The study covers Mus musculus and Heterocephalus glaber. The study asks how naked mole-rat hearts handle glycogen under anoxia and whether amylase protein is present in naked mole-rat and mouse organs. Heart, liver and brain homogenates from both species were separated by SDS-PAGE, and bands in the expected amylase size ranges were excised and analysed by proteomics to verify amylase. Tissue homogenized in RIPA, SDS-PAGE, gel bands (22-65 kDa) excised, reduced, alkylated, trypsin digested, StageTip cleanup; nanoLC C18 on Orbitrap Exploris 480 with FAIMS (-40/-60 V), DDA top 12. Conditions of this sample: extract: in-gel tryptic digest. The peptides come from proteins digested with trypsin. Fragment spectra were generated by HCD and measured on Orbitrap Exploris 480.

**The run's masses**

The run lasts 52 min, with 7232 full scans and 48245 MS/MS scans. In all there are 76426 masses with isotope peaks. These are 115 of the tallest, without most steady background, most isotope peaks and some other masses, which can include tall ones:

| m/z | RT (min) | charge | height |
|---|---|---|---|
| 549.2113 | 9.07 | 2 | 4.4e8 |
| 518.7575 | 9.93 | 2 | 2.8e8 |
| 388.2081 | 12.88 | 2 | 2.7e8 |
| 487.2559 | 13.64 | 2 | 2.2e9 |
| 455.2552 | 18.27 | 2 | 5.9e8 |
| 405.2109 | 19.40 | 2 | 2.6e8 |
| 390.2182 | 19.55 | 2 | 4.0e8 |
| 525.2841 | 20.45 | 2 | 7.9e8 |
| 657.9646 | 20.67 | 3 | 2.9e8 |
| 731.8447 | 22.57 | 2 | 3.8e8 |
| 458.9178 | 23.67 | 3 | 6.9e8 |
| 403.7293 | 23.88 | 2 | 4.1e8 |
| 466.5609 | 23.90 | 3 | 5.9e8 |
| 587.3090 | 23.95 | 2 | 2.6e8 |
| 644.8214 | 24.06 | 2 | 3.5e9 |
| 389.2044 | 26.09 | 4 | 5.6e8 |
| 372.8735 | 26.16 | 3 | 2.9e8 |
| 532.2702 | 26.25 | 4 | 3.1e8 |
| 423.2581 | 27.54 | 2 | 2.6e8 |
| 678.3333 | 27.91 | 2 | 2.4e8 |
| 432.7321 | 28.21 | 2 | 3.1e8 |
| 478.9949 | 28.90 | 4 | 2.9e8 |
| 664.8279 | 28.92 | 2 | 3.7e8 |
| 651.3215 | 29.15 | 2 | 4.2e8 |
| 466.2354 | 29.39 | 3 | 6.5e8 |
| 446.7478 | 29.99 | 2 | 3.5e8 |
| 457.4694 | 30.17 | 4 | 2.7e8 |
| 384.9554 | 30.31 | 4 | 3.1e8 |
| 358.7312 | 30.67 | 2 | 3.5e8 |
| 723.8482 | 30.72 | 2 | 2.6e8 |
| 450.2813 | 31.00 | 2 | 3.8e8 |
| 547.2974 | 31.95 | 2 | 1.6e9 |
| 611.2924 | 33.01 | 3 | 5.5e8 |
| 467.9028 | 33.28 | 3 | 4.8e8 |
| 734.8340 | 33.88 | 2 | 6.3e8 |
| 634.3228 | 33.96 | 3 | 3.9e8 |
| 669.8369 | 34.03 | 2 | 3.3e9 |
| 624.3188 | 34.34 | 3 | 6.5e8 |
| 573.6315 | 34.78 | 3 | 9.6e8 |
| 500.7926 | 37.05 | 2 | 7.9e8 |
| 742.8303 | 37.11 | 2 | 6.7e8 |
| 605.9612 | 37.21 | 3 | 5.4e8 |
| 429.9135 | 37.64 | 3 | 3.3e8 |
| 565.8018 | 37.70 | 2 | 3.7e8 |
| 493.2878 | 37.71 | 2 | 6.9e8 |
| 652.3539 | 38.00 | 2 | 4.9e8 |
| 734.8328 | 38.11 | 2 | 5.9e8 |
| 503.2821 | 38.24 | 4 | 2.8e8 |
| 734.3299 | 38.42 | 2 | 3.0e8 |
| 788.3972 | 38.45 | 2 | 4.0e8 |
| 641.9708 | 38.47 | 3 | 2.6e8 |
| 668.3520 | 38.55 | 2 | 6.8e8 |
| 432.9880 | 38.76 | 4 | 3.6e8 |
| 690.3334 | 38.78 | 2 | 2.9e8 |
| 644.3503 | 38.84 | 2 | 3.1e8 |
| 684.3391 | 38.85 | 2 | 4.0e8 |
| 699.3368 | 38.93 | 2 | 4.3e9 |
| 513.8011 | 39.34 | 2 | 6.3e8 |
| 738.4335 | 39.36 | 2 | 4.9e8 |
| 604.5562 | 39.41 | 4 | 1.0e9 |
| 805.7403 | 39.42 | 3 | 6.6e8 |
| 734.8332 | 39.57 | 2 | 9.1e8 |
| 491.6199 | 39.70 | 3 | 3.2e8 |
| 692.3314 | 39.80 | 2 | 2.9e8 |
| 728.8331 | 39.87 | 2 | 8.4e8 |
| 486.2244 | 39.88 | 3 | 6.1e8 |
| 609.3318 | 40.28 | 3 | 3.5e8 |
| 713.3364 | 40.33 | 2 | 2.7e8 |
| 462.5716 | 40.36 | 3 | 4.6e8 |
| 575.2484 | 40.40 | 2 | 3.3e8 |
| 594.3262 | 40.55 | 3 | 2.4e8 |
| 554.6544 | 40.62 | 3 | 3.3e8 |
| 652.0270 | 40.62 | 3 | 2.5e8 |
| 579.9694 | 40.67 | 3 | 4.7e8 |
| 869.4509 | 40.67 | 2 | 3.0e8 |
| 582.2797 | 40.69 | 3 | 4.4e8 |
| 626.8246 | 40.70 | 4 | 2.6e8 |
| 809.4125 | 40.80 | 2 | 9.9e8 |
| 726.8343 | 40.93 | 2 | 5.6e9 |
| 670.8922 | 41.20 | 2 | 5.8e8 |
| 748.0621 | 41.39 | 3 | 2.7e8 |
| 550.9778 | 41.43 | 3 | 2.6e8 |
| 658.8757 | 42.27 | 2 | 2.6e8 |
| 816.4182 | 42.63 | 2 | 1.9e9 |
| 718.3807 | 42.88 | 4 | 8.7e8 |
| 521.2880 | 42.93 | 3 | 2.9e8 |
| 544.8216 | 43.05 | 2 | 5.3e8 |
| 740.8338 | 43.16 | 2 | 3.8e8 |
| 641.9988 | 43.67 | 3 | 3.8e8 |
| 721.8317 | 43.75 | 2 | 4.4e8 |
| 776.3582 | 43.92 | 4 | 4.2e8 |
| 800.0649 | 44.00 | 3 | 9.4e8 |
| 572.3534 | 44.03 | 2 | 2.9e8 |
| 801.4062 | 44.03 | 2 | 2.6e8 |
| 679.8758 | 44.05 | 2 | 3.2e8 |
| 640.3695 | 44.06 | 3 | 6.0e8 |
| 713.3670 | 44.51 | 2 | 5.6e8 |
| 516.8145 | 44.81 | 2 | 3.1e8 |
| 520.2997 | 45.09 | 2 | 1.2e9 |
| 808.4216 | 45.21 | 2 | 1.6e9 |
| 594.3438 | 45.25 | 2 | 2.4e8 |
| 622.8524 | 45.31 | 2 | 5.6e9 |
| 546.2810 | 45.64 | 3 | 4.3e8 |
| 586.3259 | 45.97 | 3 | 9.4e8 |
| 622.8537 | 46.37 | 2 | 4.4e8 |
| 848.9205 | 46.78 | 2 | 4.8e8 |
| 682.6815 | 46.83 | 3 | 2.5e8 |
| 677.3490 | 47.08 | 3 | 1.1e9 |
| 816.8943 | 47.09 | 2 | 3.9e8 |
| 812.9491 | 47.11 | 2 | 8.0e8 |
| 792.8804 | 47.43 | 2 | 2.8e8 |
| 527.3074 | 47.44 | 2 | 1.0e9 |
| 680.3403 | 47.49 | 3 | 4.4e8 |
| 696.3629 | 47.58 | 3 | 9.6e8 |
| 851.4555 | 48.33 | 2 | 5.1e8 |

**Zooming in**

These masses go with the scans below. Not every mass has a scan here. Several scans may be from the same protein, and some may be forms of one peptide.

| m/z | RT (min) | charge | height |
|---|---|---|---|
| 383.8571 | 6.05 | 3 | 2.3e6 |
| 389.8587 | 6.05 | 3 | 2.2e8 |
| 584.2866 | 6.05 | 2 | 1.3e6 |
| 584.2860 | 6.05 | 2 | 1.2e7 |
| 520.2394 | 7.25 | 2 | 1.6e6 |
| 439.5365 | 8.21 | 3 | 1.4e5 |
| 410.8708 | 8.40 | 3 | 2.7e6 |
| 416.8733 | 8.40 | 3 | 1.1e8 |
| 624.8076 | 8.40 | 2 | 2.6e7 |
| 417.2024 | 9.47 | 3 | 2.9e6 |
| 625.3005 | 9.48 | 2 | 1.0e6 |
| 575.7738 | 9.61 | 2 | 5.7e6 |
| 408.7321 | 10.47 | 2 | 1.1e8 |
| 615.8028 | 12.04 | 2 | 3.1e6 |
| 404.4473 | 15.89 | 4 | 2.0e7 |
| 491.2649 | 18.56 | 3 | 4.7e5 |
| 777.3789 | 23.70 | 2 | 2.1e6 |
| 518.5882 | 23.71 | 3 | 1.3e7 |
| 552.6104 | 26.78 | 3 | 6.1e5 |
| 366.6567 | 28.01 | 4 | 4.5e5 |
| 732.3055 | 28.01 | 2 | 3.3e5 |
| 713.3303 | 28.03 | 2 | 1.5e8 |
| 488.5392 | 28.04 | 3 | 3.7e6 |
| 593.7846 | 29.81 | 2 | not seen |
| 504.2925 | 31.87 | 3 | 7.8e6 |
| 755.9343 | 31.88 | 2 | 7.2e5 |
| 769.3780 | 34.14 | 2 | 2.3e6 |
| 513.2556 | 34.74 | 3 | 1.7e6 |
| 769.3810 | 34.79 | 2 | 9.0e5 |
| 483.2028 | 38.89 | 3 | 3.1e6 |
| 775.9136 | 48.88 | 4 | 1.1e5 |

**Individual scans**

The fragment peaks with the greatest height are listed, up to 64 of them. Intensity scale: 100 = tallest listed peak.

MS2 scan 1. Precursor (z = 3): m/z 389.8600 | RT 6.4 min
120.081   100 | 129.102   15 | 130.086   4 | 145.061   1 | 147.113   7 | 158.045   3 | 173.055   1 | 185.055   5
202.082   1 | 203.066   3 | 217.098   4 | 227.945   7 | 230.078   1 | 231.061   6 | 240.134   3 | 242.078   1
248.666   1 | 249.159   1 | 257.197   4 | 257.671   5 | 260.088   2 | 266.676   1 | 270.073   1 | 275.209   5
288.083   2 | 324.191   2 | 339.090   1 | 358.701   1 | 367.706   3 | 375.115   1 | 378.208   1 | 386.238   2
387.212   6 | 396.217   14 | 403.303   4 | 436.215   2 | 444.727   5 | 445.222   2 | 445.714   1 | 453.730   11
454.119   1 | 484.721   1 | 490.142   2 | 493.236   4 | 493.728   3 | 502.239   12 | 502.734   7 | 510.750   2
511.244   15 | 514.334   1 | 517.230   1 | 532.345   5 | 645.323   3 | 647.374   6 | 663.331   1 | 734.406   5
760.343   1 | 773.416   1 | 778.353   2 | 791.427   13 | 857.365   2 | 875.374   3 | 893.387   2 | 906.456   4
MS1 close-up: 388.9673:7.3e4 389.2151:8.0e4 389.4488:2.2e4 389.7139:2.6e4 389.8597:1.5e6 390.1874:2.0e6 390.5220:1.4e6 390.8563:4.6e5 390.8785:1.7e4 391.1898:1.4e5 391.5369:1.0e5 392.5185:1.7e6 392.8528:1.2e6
Call: FNDGSDEKKK
Confidence: very strong, 99%
Alternatives: none found
Marked peaks: 120.08: F immonium, 129.10: y1-H2O+, 130.09: y1-NH3+, 145.06: int GS, 147.11: y1+, 173.06: int DG, 185.06: int SD-H2O, 202.08: int ND-CO, 203.07: int SD, 230.08: int ND, 242.08: int DGS-H2O, 257.20: y2-H2O+, 257.67: y4-H2O++, 260.09: int DGS, 266.68: y4++, 275.21: y2+, 324.19: y5++, 358.70: y6-H2O++, 367.71: y6++, 375.12: int DGSD, 386.24: int EKK, 387.21: y7-H2O++, 396.22: y7++, 403.30: y3+, 444.73: y8-H2O++, 445.22: y8-NH3++, 453.73: y8++, 502.24: y9-NH3++, 510.75: y9++, 514.33: y4-H2O+, 532.35: y4+, 647.37: y5+, 734.41: y6+, 773.42: y7-H2O+, 791.43: y7+, 906.46: y8+

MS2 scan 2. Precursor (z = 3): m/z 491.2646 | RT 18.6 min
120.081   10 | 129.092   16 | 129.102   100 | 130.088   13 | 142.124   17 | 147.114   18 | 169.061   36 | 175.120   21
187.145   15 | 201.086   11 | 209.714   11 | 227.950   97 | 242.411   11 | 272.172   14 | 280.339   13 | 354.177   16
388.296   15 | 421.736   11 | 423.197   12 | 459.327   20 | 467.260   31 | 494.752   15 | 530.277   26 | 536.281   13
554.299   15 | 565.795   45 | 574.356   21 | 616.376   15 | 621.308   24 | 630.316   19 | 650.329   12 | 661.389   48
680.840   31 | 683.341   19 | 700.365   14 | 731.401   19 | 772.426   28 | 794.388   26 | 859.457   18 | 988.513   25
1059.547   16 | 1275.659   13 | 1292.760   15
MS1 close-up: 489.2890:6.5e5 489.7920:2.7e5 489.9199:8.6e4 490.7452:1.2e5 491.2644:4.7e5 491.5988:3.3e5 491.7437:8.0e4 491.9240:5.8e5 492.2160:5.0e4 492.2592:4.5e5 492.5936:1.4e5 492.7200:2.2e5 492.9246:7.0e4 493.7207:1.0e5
Call: AD[Dehydrated]GKISEQSDAKLK
Confidence: strong, 85%
Alternatives: none found
Marked peaks: 129.10: y1-H2O+, 130.09: y1-NH3+, 147.11: y1+, 169.06: b2+, 354.18: b4+, 388.30: y3+, 459.33: y4+, 467.26: b5+, 494.75: y9-NH3++, 536.28: b6-H2O+, 554.30: b6+, 574.36: y5+, 661.39: y6+, 683.34: b7+, 772.43: y7-NH3+, 988.51: y9-NH3+

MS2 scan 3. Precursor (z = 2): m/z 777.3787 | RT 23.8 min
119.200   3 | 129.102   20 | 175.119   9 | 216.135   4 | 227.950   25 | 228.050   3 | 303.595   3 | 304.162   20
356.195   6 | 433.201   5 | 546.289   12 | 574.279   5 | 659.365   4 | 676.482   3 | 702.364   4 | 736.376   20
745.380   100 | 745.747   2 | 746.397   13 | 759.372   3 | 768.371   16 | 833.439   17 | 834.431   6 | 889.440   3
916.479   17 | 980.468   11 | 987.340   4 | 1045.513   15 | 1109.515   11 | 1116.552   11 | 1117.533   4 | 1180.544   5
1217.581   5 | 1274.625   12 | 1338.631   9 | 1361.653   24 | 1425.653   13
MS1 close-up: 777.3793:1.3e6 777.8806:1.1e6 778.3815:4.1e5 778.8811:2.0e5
Call: KSGTAEM[Oxidation]SSILEER
Confidence: very strong, 99%
Alternatives: none found
Marked peaks: 175.12: y1+, 216.14: b2+, 304.16: y2+, 356.20: b4-H2O+, 433.20: y3+, 546.29: y4+, 574.28: b6+, 659.37: y5+, 745.38: precursor-CH4SO++, 746.40: y6+, 768.37: precursor-H2O++, 833.44: y7+, 916.48: y8-CH4SO+, 980.47: y8+, 1045.51: y9-CH4SO+, 1109.52: y9+, 1116.55: y10-CH4SO+, 1180.54: y10+, 1274.63: y12-CH4SO+, 1338.63: y12+, 1361.65: y13-CH4SO+, 1425.65: y13+

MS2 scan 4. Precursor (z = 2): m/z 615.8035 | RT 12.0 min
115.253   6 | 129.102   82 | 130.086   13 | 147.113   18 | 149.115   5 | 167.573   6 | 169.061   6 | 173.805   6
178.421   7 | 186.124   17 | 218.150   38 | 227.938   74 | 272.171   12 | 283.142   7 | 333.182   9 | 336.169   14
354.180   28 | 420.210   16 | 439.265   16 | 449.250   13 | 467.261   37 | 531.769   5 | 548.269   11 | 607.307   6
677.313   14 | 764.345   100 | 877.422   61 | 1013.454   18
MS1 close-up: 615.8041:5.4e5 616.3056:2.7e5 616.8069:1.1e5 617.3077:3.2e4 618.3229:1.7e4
Against scan 2, the neutral mass is about 241.18 Da lighter. Recurring here: that scan's b2+, b4+, b5+ and y1+. Shifted by that mass: scan 2's y4+ to 218.15 (y2+ here), y5+ to 333.18 (y3+ here), y6+ to 420.21 (y4+ here).
Call: AD[Dehydrated]GKISEQSDAK
Confidence: strong, 90%
Alternatives: none found
Marked peaks: 129.10: y1-H2O+, 130.09: y1-NH3+, 147.11: y1+, 169.06: b2+, 186.12: int GK, 218.15: y2+, 283.14: int D[Dehydrated]GK, 333.18: y3+, 336.17: b4-H2O+, 354.18: b4+, 420.21: y4+, 439.27: a5+, 449.25: b5-H2O+, 467.26: b5+, 531.77: y10++, 548.27: y5+, 677.31: y6+, 764.35: y7+, 877.42: y8+, 1013.45: b10+

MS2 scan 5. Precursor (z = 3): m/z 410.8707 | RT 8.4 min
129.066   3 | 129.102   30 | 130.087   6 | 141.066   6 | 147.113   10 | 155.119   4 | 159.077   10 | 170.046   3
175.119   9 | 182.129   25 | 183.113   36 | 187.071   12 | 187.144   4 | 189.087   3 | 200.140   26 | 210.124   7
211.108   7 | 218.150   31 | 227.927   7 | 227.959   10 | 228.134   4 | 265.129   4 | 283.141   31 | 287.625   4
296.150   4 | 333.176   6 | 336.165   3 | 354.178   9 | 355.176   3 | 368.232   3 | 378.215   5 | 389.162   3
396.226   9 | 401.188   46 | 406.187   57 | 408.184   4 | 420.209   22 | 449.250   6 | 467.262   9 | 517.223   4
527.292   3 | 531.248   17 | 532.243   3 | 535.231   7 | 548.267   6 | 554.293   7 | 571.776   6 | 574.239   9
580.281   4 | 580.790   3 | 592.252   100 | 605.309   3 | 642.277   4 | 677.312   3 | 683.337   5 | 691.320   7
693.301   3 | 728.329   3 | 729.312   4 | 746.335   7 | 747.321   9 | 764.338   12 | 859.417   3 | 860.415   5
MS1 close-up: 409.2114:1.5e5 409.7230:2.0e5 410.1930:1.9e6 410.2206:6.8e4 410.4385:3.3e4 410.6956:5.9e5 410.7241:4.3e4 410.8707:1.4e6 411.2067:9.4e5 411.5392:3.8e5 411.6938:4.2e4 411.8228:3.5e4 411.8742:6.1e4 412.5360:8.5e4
Call: AD[Dehydrated]GKISEQSDAK
Confidence: weak, 50%
Alternatives: ADGKIS[Dehydrated]EQSDAK (very weak, 10%)
Marked peaks, assuming the first: 129.10: y1-H2O+, 130.09: y1-NH3+, 141.07: a2+, 147.11: y1+, 200.14: y2-H2O+, 218.15: y2+, 283.14: int D[Dehydrated]GK, 333.18: y3+, 336.17: b4-H2O+, 354.18: b4+, 396.23: int D[Dehydrated]GKI, 420.21: y4+, 449.25: b5-H2O+, 467.26: b5+, 548.27: y5+, 554.29: b6+, 571.78: y11-NH3++, 580.28: y11++, 677.31: y6+, 683.34: b7+, 746.34: y7-H2O+, 747.32: y7-NH3+, 764.34: y7+, 859.42: y8-H2O+

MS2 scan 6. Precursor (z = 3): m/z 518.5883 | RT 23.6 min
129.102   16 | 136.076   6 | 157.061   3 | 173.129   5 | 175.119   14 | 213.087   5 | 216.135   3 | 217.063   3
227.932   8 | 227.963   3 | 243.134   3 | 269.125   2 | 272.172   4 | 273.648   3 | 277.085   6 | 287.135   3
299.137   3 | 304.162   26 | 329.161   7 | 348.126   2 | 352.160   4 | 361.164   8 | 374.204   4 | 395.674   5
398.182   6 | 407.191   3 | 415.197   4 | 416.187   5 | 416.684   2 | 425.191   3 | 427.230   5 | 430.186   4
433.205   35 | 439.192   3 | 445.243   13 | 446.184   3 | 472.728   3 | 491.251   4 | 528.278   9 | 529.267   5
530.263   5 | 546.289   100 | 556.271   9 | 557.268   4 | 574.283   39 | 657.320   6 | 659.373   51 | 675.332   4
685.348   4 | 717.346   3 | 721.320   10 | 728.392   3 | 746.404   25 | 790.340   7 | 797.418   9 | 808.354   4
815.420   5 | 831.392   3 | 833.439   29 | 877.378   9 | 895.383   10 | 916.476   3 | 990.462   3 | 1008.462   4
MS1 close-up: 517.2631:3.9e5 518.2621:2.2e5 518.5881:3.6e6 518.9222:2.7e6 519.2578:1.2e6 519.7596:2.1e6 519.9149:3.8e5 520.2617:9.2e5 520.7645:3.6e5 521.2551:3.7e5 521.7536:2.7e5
The same neutral mass as scan 3, in a different charge state and at about the same time. Shared peaks include scan 3's b6+, y1+, y2+, y3+, y4+, y5+, y6+ and y7+.
Call: KSGTAEM[Oxidation]SSILEER
Confidence: very strong, 99%
Alternatives: none found
Marked peaks: 175.12: y1+, 216.14: b2+, 243.13: int LE, 273.65: y4++, 277.09: int EM[Oxidation], 287.14: y2-NH3+, 304.16: y2+, 348.13: int AEM[Oxidation], 352.16: b7-H2O++, 361.16: b7++, 374.20: b4+, 395.67: b8-H2O++, 415.20: y3-H2O+, 427.23: b5-H2O+, 433.21: y3+, 439.19: b9-H2O++, 445.24: b5+, 528.28: y4-H2O+, 529.27: y4-NH3+, 546.29: y4+, 556.27: b6-H2O+, 574.28: b6+, 657.32: b7-CH4SO+, 659.37: y5+, 721.32: b7+, 728.39: y6-H2O+, 746.40: y6+, 790.34: b8-H2O+, 808.35: b8+, 815.42: y7-H2O+, 833.44: y7+, 877.38: b9-H2O+, 895.38: b9+, 916.48: y8-CH4SO+, 990.46: b10-H2O+, 1008.46: b10+

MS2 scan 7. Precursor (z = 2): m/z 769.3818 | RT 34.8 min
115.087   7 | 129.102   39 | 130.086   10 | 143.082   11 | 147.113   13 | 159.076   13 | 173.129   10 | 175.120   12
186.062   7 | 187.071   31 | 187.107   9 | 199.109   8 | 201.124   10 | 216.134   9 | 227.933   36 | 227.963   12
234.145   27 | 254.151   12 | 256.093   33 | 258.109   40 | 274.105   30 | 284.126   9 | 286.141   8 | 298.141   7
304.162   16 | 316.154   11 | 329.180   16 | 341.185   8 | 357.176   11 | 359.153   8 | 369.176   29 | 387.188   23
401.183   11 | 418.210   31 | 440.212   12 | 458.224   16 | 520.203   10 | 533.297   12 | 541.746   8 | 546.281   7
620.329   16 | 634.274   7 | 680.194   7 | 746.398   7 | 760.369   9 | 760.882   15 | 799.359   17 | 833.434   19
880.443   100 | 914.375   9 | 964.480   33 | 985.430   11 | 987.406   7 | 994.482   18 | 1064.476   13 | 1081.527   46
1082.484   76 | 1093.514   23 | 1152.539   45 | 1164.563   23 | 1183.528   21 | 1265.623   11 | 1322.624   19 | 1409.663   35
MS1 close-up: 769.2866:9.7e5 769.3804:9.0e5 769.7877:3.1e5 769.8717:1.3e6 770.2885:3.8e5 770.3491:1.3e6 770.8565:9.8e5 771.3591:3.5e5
Against scan 3, the neutral mass is about 15.99 Da lighter. The peaks in common include that scan's b2+, y1+, y2+, y4+, y6+ and y7+. Moved by the same mass: scan 3's y8+ to 964.48, y9+ to 1093.51, y10+ to 1164.56, y12+ to 1322.62, y13+ to 1409.66.
Call: KSGTAEMSSILEER
Confidence: very strong, 99%
Alternatives: none found
Marked peaks: 175.12: y1+, 199.11: b2-NH3+, 216.13: b2+, 304.16: y2+, 357.18: b4-NH3+, 546.28: y4+, 746.40: y6+, 760.37: precursor-H2O++, 833.43: y7+, 964.48: y8+, 1093.51: y9+, 1164.56: y10+, 1265.62: y11+, 1322.62: y12+, 1409.66: y13+

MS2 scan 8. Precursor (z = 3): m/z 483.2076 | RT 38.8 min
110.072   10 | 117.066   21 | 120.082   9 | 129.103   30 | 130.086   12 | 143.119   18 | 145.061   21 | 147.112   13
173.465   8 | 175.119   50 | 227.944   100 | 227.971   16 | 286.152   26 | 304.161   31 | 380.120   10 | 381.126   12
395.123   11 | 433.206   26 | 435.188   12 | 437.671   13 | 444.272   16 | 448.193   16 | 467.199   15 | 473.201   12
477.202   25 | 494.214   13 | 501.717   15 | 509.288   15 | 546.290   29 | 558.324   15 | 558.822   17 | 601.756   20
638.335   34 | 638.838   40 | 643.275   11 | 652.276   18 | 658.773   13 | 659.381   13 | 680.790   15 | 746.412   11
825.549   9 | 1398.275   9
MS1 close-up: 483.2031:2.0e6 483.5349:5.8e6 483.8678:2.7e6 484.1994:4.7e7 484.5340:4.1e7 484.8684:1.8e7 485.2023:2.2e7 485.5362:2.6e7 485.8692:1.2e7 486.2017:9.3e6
Compared with scan 7, the neutral mass is about 90.15 Da lighter. The peaks in common include scan 7's y1+, y2+, y4+ and y6+.
Call: SGTAEMSSILEER and a calcium ion in place of two protons (+37.947 Da), position not fixed by the fragments
Confidence: strong, 90%
Alternatives: none found
Marked peaks: 117.07: a2+, 145.06: b2+, 175.12: y1+, 286.15: y2-H2O+, 304.16: y2+, 433.21: y3+, 435.19: y11+++, 477.20: precursor-H2O+++, 546.29: y4+, 601.76: y10++, 643.28: y11-H2O++, 652.28: y11++, 659.38: y5+, 680.79: y12++, 746.41: y6+

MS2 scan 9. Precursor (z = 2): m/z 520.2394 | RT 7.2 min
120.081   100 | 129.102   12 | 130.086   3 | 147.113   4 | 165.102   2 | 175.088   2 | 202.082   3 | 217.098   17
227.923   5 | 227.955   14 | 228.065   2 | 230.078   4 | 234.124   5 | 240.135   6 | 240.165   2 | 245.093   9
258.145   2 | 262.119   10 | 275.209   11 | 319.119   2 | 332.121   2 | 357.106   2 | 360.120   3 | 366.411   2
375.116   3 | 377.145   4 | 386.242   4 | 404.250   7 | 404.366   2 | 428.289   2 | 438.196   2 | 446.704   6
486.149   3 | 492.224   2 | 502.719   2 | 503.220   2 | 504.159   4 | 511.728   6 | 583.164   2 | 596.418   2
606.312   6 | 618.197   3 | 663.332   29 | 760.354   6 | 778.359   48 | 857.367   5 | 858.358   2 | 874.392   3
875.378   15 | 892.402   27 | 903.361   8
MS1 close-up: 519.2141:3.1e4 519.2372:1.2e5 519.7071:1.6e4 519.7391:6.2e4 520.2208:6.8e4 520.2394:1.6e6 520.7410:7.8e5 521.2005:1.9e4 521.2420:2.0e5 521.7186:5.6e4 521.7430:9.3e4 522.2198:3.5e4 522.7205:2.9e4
Relative to scan 1, the neutral mass is about 128.09 Da lighter. Shared peaks include scan 1's y1+ and y2+. Shifted by that mass, divided by the ion's charge: scan 1's y4+ to 404.25 (y3+ here), y6+ to 606.31 (y5+ here), y7+ to 663.33 (y6+ here), y8+ to 778.36 (y7+ here), y9++ to 446.70 (y8++ here).
Call: FNDGSDEKK
Confidence: very strong, 99%
Alternatives: none found
Marked peaks: 120.08: F immonium, 129.10: y1-H2O+, 130.09: y1-NH3+, 147.11: y1+, 202.08: int ND-CO, 230.08: int ND, 234.12: a2+, 240.14: int EK-H2O, 245.09: b2-NH3+, 258.15: int EK, 262.12: b2+, 275.21: y2+, 360.12: b3-NH3+, 375.12: int DGSD, 377.15: b3+, 386.24: y3-H2O+, 404.25: y3+, 438.20: y8-NH3++, 446.70: y8++, 511.73: precursor-NH3++, 606.31: y5+, 663.33: y6+, 760.35: y7-H2O+, 778.36: y7+, 874.39: y8-H2O+, 875.38: y8-NH3+, 892.40: y8+

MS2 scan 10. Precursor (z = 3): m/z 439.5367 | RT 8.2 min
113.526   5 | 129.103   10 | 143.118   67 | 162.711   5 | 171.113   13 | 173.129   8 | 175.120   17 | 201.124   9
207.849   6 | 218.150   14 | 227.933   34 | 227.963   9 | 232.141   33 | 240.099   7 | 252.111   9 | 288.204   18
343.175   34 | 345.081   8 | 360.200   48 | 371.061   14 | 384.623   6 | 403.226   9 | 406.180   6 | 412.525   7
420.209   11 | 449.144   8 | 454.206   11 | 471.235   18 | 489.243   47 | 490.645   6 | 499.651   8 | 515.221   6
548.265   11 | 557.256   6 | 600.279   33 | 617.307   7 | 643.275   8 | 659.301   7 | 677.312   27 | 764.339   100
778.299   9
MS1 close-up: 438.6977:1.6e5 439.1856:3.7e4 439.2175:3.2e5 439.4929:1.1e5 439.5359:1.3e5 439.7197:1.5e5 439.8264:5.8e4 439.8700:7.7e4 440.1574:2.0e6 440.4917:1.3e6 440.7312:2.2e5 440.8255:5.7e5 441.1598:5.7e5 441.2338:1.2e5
Call: no peptide assigned

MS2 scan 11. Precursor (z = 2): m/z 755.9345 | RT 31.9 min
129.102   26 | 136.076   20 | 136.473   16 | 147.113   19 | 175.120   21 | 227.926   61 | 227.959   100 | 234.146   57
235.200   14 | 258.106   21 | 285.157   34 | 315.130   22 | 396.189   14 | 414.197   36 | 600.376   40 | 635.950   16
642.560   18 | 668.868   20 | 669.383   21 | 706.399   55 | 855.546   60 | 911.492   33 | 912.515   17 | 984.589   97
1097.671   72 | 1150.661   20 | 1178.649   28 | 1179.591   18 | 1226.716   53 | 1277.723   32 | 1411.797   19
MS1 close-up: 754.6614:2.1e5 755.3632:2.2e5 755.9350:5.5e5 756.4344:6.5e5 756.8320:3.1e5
Call: VGQEIEVRPGIVSK
Confidence: very strong, 99%
Alternatives: none found
Marked peaks: 129.10: a2+, 147.11: y1+, 234.15: y2+, 285.16: b3+, 315.13: int GQE, 396.19: b4-H2O+, 414.20: b4+, 600.38: y6+, 669.38: y12-NH3++, 706.40: y13++, 855.55: y8+, 911.49: b8+, 984.59: y9+, 1097.67: y10+, 1150.66: a11+, 1178.65: b11+, 1226.72: y11+, 1277.72: b12+, 1411.80: y13+

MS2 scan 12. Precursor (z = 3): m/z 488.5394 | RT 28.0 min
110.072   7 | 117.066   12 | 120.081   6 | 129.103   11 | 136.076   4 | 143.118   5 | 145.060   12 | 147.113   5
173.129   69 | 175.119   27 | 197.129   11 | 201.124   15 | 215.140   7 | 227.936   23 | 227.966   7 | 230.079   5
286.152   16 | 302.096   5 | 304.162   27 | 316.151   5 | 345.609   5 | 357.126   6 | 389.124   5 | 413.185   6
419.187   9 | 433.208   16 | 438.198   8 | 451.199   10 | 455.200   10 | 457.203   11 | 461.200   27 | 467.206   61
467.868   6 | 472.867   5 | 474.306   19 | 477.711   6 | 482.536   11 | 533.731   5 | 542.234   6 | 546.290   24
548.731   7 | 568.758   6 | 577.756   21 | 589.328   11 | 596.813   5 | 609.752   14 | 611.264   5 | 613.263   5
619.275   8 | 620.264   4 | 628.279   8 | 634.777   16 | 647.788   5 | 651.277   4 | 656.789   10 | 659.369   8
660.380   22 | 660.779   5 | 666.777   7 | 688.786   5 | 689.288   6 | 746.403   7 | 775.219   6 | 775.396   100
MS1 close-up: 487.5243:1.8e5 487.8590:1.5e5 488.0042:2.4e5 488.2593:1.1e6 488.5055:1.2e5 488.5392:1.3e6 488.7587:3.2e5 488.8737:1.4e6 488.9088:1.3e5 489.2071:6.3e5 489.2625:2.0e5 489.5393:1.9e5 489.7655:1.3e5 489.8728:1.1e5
Relative to scan 8, the neutral mass is about 16.00 Da heavier. Recurring here: that scan's b2+, y1+, y2+, y3+, y4+, y5+ and y6+. Shifted by that mass, divided by the ion's charge: that scan's y10++ to 609.75, y12++ to 688.79.
Call: SGTAEM[Oxidation]SSILEER and a calcium ion in place of two protons (+37.947 Da), position not fixed by the fragments
Confidence: strong, 90%
Alternatives: none found
Marked peaks: 117.07: a2+, 145.06: b2+, 175.12: y1+, 286.15: y2-H2O+, 304.16: y2+, 433.21: y3+, 467.21: precursor-CH4SO+++, 482.54: precursor-H2O+++, 546.29: y4+, 577.76: y10-CH4SO++, 609.75: y10++, 656.79: y12-CH4SO++, 659.37: y5+, 688.79: y12++, 689.29: y12++ 13C, 746.40: y6+

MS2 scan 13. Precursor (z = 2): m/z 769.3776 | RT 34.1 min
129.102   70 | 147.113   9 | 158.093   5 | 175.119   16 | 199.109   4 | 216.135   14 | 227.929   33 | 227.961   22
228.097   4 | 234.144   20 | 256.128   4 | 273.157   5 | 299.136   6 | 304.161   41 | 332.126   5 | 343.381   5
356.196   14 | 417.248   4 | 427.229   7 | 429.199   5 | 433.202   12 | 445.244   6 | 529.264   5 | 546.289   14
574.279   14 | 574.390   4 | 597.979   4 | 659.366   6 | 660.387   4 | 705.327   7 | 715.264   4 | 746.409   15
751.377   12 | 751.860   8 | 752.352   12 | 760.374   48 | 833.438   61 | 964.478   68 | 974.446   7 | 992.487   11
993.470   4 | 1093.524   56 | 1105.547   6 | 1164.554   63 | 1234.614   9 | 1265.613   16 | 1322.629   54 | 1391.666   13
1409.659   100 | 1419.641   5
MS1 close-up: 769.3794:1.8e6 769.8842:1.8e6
Same precursor as scan 7. Shared peaks include scan 7's y6+, y7+, y8+, y9+, y10+, y11+, y12+ and y13+.
Call: KSGTAEMSSILEER
Confidence: strong, 90%
Alternatives: none found
Marked peaks: 158.09: y1-NH3+, 175.12: y1+, 199.11: b2-NH3+, 216.14: b2+, 256.13: b3-NH3+, 273.16: b3+, 304.16: y2+, 332.13: int AEM, 356.20: b4-H2O+, 417.25: a5+, 427.23: b5-H2O+, 433.20: y3+, 445.24: b5+, 529.26: y4-NH3+, 546.29: y4+, 574.28: b6+, 659.37: y5+, 705.33: b7+, 746.41: y6+, 760.37: precursor-H2O++, 833.44: y7+, 964.48: y8+, 974.45: b10-H2O+, 992.49: b10+, 1093.52: y9+, 1105.55: b11+, 1164.55: y10+, 1234.61: b12+, 1265.61: y11+, 1322.63: y12+, 1391.67: y13-H2O+, 1409.66: y13+

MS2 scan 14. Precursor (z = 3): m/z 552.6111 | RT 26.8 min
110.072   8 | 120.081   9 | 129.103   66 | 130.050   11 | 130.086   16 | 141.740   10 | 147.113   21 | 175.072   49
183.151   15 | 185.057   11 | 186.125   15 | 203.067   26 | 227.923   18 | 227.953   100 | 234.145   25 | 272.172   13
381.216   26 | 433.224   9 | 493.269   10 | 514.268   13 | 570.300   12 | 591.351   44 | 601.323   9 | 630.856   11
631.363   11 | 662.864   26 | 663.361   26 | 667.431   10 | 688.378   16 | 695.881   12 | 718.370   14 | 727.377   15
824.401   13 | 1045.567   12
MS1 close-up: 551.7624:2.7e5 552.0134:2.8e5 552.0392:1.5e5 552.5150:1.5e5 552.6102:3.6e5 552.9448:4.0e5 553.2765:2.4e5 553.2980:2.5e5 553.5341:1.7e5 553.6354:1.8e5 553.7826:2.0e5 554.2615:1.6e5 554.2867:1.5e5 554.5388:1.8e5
Call: DSEGKLM[Oxidation]C[Carbamidomethyl]KPIFSK
Confidence: very strong, 99%
Alternatives: none found
Marked peaks: 120.08: F immonium, 129.10: y1-H2O+, 130.09: y1-NH3+, 147.11: y1+, 175.07: a2+, 185.06: b2-H2O+, 186.13: int GK, 203.07: b2+, 234.15: y2+, 381.22: y3+, 514.27: y13+++, 570.30: y9++, 591.35: y5+, 662.86: y11++, 663.36: y11++ 13C, 718.37: y12-H2O++, 727.38: y12++

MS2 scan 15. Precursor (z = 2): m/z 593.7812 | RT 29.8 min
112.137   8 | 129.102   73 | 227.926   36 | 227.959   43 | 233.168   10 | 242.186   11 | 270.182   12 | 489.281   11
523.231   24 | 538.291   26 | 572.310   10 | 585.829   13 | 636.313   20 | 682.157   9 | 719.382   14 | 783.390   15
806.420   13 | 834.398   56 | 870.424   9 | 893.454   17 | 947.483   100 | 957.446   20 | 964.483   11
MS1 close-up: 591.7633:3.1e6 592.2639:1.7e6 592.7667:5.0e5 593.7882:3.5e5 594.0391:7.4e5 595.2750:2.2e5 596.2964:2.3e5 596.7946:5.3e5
Call: ASASSFLNM[Oxidation]SR
Confidence: very strong, 99%
Alternatives: none found
Marked peaks: 523.23: y4+, 636.31: y5+, 719.38: y6-CH4SO+, 783.39: y6+, 806.42: y7-CH4SO+, 870.42: y7+, 893.45: y8-CH4SO+, 957.45: y8+, 964.48: y9-CH4SO+

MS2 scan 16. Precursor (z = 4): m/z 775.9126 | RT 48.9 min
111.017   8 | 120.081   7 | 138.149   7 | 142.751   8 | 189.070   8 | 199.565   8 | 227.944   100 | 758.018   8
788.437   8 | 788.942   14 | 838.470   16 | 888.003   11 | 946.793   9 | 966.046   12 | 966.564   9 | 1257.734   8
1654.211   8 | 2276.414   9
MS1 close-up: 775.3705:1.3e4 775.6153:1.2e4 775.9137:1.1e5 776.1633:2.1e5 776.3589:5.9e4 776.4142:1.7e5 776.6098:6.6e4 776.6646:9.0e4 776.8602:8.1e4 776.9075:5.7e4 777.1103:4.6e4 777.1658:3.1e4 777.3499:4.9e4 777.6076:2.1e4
Call: GMSLNLEPDNVGVVVFGN[Deamidated]DKLIKEGDIVK
Confidence: moderate, 75%
Alternatives: none found
Marked peaks: 120.08: F immonium, 189.07: b2+, 788.94: y14++, 838.47: y15++, 888.00: y16++, 966.05: y18++, 1257.73: y11+

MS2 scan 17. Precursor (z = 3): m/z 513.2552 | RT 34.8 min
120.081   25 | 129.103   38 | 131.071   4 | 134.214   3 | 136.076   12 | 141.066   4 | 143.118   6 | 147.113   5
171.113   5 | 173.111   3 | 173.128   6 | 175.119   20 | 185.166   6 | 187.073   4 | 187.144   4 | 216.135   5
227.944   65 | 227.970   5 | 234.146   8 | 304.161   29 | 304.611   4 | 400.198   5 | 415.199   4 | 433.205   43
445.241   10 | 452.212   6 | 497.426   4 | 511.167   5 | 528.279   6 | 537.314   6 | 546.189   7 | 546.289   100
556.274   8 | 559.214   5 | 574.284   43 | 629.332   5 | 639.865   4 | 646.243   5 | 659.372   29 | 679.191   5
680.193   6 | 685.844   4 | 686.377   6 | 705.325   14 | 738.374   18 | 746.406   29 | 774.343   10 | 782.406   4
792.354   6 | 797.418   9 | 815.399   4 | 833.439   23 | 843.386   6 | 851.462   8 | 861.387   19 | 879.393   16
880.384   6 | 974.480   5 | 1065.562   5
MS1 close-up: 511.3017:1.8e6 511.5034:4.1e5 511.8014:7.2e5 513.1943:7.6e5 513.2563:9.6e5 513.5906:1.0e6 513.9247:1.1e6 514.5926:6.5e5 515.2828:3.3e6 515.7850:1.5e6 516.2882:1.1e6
Same neutral mass as scan 13, in a different charge state. Recurring here: scan 13's b7+, y1+, y2+, y3+, y4+, y5+, y6+ and y7+.
Call: KSGTAEMSSILEER
Confidence: very strong, 99%
Alternatives: none found
Marked peaks: 175.12: y1+, 216.14: b2+, 304.16: y2+, 415.20: y3-H2O+, 433.21: y3+, 445.24: b5+, 528.28: y4-H2O+, 546.29: y4+, 556.27: b6-H2O+, 574.28: b6+, 659.37: y5+, 705.33: b7+, 746.41: y6+, 774.34: b8-H2O+, 792.35: b8+, 833.44: y7+, 879.39: b9+

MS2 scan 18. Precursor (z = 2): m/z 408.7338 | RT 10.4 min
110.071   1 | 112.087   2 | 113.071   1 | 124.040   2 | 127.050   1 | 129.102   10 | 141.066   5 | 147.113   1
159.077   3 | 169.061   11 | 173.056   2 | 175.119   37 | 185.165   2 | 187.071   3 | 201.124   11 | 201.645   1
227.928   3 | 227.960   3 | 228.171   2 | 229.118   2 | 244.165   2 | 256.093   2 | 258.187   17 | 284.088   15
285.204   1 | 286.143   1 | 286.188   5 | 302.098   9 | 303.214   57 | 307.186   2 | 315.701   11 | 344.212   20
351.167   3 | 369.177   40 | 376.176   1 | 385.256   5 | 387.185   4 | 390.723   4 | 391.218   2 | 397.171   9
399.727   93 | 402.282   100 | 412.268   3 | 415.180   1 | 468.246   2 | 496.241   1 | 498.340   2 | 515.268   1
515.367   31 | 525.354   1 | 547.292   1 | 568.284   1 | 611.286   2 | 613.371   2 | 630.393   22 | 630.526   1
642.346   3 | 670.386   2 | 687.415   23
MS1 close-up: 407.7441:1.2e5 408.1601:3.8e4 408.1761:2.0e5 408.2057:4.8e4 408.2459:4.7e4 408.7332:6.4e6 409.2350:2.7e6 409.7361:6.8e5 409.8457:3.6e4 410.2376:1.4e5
Call: EGDLVKR
Confidence: weak, 50%
Alternatives: EGDIVKR (weak, 50%)
Marked peaks, assuming the first: 112.09: R-NH3 immonium, 159.08: a2+, 169.06: b2-H2O+, 173.06: int GD, 175.12: y1+, 187.07: b2+, 201.12: int DL-CO, 228.17: int VK, 229.12: int DL, 258.19: y4++, 284.09: b3-H2O+, 285.20: y2-H2O+, 286.19: y2-NH3+, 302.10: b3+, 303.21: y2+, 307.19: y5-NH3++, 315.70: y5++, 344.21: y6++, 385.26: y3-NH3+, 387.19: a4+, 397.17: b4-H2O+, 399.73: precursor-H2O++, 402.28: y3+, 415.18: b4+, 496.24: b5-H2O+, 498.34: y4-NH3+, 515.37: y4+, 613.37: y5-NH3+, 630.39: y5+, 642.35: b6+, 670.39: y6-NH3+, 687.42: y6+

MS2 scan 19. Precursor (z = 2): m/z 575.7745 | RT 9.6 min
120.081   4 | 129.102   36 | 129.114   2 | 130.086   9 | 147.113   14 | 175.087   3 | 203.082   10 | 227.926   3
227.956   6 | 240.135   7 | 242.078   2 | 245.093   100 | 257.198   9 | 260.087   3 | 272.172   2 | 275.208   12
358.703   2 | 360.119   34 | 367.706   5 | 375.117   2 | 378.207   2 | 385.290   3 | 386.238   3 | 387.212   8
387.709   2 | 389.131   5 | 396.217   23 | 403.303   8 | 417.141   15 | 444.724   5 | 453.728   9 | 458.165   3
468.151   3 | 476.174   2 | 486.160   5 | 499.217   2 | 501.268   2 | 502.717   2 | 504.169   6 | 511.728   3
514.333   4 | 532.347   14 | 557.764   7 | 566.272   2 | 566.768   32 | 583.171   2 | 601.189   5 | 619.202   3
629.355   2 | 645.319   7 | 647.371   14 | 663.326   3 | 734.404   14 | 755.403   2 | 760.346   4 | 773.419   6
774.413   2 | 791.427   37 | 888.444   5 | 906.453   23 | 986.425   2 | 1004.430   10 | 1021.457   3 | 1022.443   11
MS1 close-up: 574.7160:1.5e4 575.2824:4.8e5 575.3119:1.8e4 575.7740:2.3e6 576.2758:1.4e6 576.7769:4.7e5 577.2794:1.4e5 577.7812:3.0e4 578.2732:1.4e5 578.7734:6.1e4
Against scan 1, this peptide measures about 17.02 Da lighter. Shared peaks include scan 1's y4+, y5+, y6+, y6++, y7+, y7++, y8+ and y8++.
Call: FN[Ammonia-loss]DGSDEKKK
Confidence: moderate, 75%
Alternatives: none found
Marked peaks: 120.08: F immonium, 129.10: y1-H2O+, 130.09: y1-NH3+, 147.11: y1+, 242.08: int DGS-H2O, 245.09: b2+, 257.20: y2-H2O+, 260.09: int DGS, 275.21: y2+, 358.70: y6-H2O++, 360.12: b3+, 367.71: y6++, 375.12: int DGSD, 385.29: y3-H2O+, 386.24: int EKK, 387.21: y7-H2O++, 389.13: int GSDE, 396.22: y7++, 403.30: y3+, 417.14: b4+, 444.72: y8-H2O++, 453.73: y8++, 486.16: b5-H2O+, 501.27: int DEKK, 502.72: b9++, 504.17: b5+, 514.33: y4-H2O+, 532.35: y4+, 566.77: precursor-H2O++, 601.19: b6-H2O+, 619.20: b6+, 647.37: y5+, 734.40: y6+, 773.42: y7-H2O+, 791.43: y7+, 888.44: y8-H2O+, 906.45: y8+, 986.43: b9-H2O+, 1004.43: b9+

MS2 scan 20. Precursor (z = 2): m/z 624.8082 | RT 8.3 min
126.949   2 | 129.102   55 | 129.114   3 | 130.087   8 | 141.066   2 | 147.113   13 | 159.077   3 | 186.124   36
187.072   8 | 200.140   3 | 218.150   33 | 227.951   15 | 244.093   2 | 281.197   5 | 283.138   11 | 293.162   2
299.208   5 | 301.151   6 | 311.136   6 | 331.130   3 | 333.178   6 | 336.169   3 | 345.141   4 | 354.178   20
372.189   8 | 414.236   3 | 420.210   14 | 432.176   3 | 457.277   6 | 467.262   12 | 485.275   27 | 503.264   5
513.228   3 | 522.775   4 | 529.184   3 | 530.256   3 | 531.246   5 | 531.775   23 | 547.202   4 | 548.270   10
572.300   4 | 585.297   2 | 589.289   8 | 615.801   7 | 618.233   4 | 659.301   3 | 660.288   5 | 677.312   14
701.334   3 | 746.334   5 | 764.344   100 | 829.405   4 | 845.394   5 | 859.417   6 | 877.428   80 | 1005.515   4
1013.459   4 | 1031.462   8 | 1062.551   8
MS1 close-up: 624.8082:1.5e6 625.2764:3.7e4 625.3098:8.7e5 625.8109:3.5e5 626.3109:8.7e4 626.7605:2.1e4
Relative to scan 4, this peptide measures about 18.01 Da heavier. Shared peaks include scan 4's y2+, y3+, y4+, y5+, y6+, y7+, y8+ and y10++. Moved by the same mass: that scan's b2+ to 187.07, b4+ to 372.19, b5+ to 485.28, b10+ to 1031.46.
Call: ADGKISEQSDAK
Confidence: very strong, 99%
Alternatives: none found
Marked peaks: 129.10: y1-H2O+, 130.09: y1-NH3+, 147.11: y1+, 159.08: a2+, 186.12: int GK, 187.07: b2+, 200.14: y2-H2O+, 218.15: y2+, 244.09: b3+, 299.21: int GKI, 301.15: int DGK, 333.18: y3+, 345.14: int SEQ, 354.18: b4-H2O+, 372.19: b4+, 414.24: int DGKI, 420.21: y4+, 432.18: int SEQS, 457.28: a5+, 467.26: b5-H2O+, 485.28: b5+, 503.26: y9++, 522.78: y10-H2O++, 530.26: y5-H2O+, 531.25: y5-NH3+, 531.78: y10++, 548.27: y5+, 572.30: b6+, 589.29: y11++, 615.80: precursor-H2O++, 659.30: y6-H2O+, 660.29: y6-NH3+, 677.31: y6+, 746.33: y7-H2O+, 764.34: y7+, 829.41: b8+, 859.42: y8-H2O+, 877.43: y8+, 1005.52: y9+, 1013.46: b10-H2O+, 1031.46: b10+, 1062.55: y10+

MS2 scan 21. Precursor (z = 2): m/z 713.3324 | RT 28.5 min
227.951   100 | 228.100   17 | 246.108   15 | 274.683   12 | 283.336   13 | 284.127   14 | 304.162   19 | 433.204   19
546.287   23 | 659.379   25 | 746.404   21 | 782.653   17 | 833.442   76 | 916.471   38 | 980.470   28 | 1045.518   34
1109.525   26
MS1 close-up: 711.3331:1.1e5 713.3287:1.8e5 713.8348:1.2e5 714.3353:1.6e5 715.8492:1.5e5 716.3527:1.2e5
Against scan 12, this peptide measures about 37.95 Da lighter. Recurring here: scan 12's y2+, y3+, y4+, y5+ and y6+.
Call: SGTAEM[Oxidation]SSILEER
Confidence: very strong, 99%
Alternatives: none found
Marked peaks: 228.10: b3-H2O+, 246.11: b3+, 304.16: y2+, 433.20: y3+, 546.29: y4+, 659.38: y5+, 746.40: y6+, 833.44: y7+, 916.47: y8-CH4SO+, 980.47: y8+, 1045.52: y9-CH4SO+, 1109.53: y9+

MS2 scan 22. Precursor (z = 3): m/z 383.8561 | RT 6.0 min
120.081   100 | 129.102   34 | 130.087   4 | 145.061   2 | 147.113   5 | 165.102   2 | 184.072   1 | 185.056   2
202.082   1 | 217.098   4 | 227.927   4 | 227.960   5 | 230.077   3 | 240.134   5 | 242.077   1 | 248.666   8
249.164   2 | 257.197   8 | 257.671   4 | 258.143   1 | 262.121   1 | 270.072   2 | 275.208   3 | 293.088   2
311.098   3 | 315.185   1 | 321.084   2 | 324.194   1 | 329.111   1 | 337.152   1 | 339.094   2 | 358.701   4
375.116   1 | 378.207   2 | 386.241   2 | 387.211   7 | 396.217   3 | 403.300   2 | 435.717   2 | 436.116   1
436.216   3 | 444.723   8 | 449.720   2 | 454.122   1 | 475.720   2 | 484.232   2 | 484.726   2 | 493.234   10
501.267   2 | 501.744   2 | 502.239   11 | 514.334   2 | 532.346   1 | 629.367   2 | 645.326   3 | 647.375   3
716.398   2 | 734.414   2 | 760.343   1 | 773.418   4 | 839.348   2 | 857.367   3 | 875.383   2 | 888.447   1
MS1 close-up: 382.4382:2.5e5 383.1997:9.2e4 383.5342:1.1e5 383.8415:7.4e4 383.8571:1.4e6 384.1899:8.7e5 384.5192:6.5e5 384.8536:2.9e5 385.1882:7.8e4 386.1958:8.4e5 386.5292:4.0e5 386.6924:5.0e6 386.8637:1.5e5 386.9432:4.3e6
Call: no peptide assigned

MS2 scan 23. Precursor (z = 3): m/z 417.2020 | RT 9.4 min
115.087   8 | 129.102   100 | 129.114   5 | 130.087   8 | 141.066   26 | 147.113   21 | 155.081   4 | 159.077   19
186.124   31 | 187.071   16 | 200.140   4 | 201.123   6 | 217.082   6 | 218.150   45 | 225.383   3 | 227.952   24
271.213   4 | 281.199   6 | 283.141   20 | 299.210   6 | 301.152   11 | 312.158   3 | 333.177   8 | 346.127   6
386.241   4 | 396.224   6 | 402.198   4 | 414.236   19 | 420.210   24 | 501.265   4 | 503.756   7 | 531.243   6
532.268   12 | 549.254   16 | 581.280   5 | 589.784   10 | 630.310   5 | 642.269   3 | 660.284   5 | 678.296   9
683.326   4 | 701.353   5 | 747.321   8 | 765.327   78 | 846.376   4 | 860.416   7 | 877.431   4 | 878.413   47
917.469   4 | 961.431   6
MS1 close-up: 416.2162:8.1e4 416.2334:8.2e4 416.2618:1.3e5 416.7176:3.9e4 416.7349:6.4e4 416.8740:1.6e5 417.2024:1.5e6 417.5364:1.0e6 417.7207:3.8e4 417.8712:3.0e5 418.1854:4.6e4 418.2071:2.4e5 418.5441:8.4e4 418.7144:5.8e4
Relative to scan 20, the neutral mass is about 0.98 Da heavier. Shared peaks include that scan's b2+, y1+, y2+, y3+ and y4+. Moved by the same mass, divided by the ion's charge: that scan's y5+ to 549.25, y6+ to 678.30, y7+ to 765.33, y8+ to 878.41, y9++ to 503.76.
Call: ADGKISEQ[Deamidated]SDAK
Confidence: very strong, 99%
Alternatives: none found
Marked peaks: 129.10: y1-H2O+, 130.09: y1-NH3+, 147.11: y1+, 159.08: a2+, 186.12: int GK, 187.07: b2+, 200.14: y2-H2O+, 201.12: y2-NH3+, 217.08: int SE, 218.15: y2+, 299.21: int GKI, 301.15: int DGK, 333.18: y3+, 346.13: int SEQ[Deamidated], 386.24: int GKIS, 402.20: y4-H2O+, 414.24: int DGKI, 420.21: y4+, 503.76: y9++, 531.24: y5-H2O+, 532.27: y10++, 549.25: y5+, 589.78: y11++, 660.28: y6-H2O+, 678.30: y6+, 701.35: b7+, 747.32: y7-H2O+, 765.33: y7+, 878.41: y8+

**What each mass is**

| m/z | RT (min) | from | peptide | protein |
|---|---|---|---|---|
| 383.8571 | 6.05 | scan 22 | unassigned | - |
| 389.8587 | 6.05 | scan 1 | FNDGSDEKKK | Atp5a1 |
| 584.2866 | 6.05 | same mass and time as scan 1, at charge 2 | FNDGSDEKKK | Atp5a1 |
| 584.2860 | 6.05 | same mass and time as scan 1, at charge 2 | FNDGSDEKKK | Atp5a1 |
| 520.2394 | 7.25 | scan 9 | FNDGSDEKK | Atp5a1 |
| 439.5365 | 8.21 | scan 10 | unassigned | - |
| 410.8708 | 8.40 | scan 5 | AD[Dehydrated]GKISEQSDAK (only a guess) | Atp5a1, if the peptide is right |
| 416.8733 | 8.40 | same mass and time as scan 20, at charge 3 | ADGKISEQSDAK | Atp5a1 |
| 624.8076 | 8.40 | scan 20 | ADGKISEQSDAK | Atp5a1 |
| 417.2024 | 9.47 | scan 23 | ADGKISEQ[Deamidated]SDAK | Atp5a1 |
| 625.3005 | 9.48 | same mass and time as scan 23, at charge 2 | ADGKISEQ[Deamidated]SDAK | Atp5a1 |
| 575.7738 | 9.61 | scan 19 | FN[Ammonia-loss]DGSDEKKK (uncertain) | Atp5a1, if the peptide is right |
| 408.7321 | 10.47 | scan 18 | EGDLVKR (I or L uncertain) | Atp5a1 |
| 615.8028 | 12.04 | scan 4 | AD[Dehydrated]GKISEQSDAK | Atp5a1 |
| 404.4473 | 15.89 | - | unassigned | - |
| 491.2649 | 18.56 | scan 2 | AD[Dehydrated]GKISEQSDAKLK | Atp5a1 |
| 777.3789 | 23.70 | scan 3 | KSGTAEM[Oxidation]SSILEER | Atp5a1 |
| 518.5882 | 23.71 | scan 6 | KSGTAEM[Oxidation]SSILEER | Atp5a1 |
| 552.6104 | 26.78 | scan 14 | DSEGKLM[Oxidation]C[Carbamidomethyl]KPIFSK | Eif2s3x |
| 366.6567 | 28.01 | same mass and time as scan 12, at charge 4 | SGTAEM[Oxidation]SSILEER with a calcium ion in place of two protons (+37.947 Da); the site is not settled | Atp5a1 |
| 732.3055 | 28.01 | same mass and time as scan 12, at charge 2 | SGTAEM[Oxidation]SSILEER and a calcium ion in place of two protons (+37.947 Da), position not fixed by the fragments | Atp5a1 |
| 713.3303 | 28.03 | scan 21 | SGTAEM[Oxidation]SSILEER | Atp5a1 |
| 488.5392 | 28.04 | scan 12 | SGTAEM[Oxidation]SSILEER + a calcium ion in place of two protons (+37.947 Da) (site open) | Atp5a1 |
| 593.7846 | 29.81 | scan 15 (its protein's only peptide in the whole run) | ASASSFLNM[Oxidation]SR | ADCK1 (rests on one peptide) |
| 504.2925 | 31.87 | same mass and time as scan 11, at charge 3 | VGQEIEVRPGIVSK | Eif2s3x (or a close relative) |
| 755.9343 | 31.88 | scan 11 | VGQEIEVRPGIVSK | Eif2s3x (or a close relative) |
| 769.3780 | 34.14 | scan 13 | KSGTAEMSSILEER | Atp5a1 |
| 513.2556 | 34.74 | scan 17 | KSGTAEMSSILEER | Atp5a1 |
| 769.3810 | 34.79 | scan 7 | KSGTAEMSSILEER | Atp5a1 |
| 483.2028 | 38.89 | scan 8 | SGTAEMSSILEER and a calcium ion in place of two protons (+37.947 Da), position not fixed by the fragments | Atp5a1 |
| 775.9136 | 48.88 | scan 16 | GMSLNLEPDNVGVVVFGN[Deamidated]DKLIKEGDIVK (uncertain) | Atp5a1, if the peptide is right |

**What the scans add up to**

- Scans 1, 2, 3, 4, 6, 7, 8, 9, 12, 13, 17, 18, 20, 21 and 23: 7 peptides of ATP synthase subunit alpha (Atp5a1, G5BL81, Heterocephalus glaber). These scans cover residues 45-58, 127-133, 232-241 and 528-541 of its 553 residues. Scans 5, 16 and 19 may belong here too.
- Scans 11 and 14: 2 peptides of Eukaryotic translation initiation factor 2 subunit 3, X-linked (Eif2s3x, Q9Z0N1, Mus musculus). These scans cover residues 290-317 of its 472 residues. 1 of the peptides could also come from a close relative.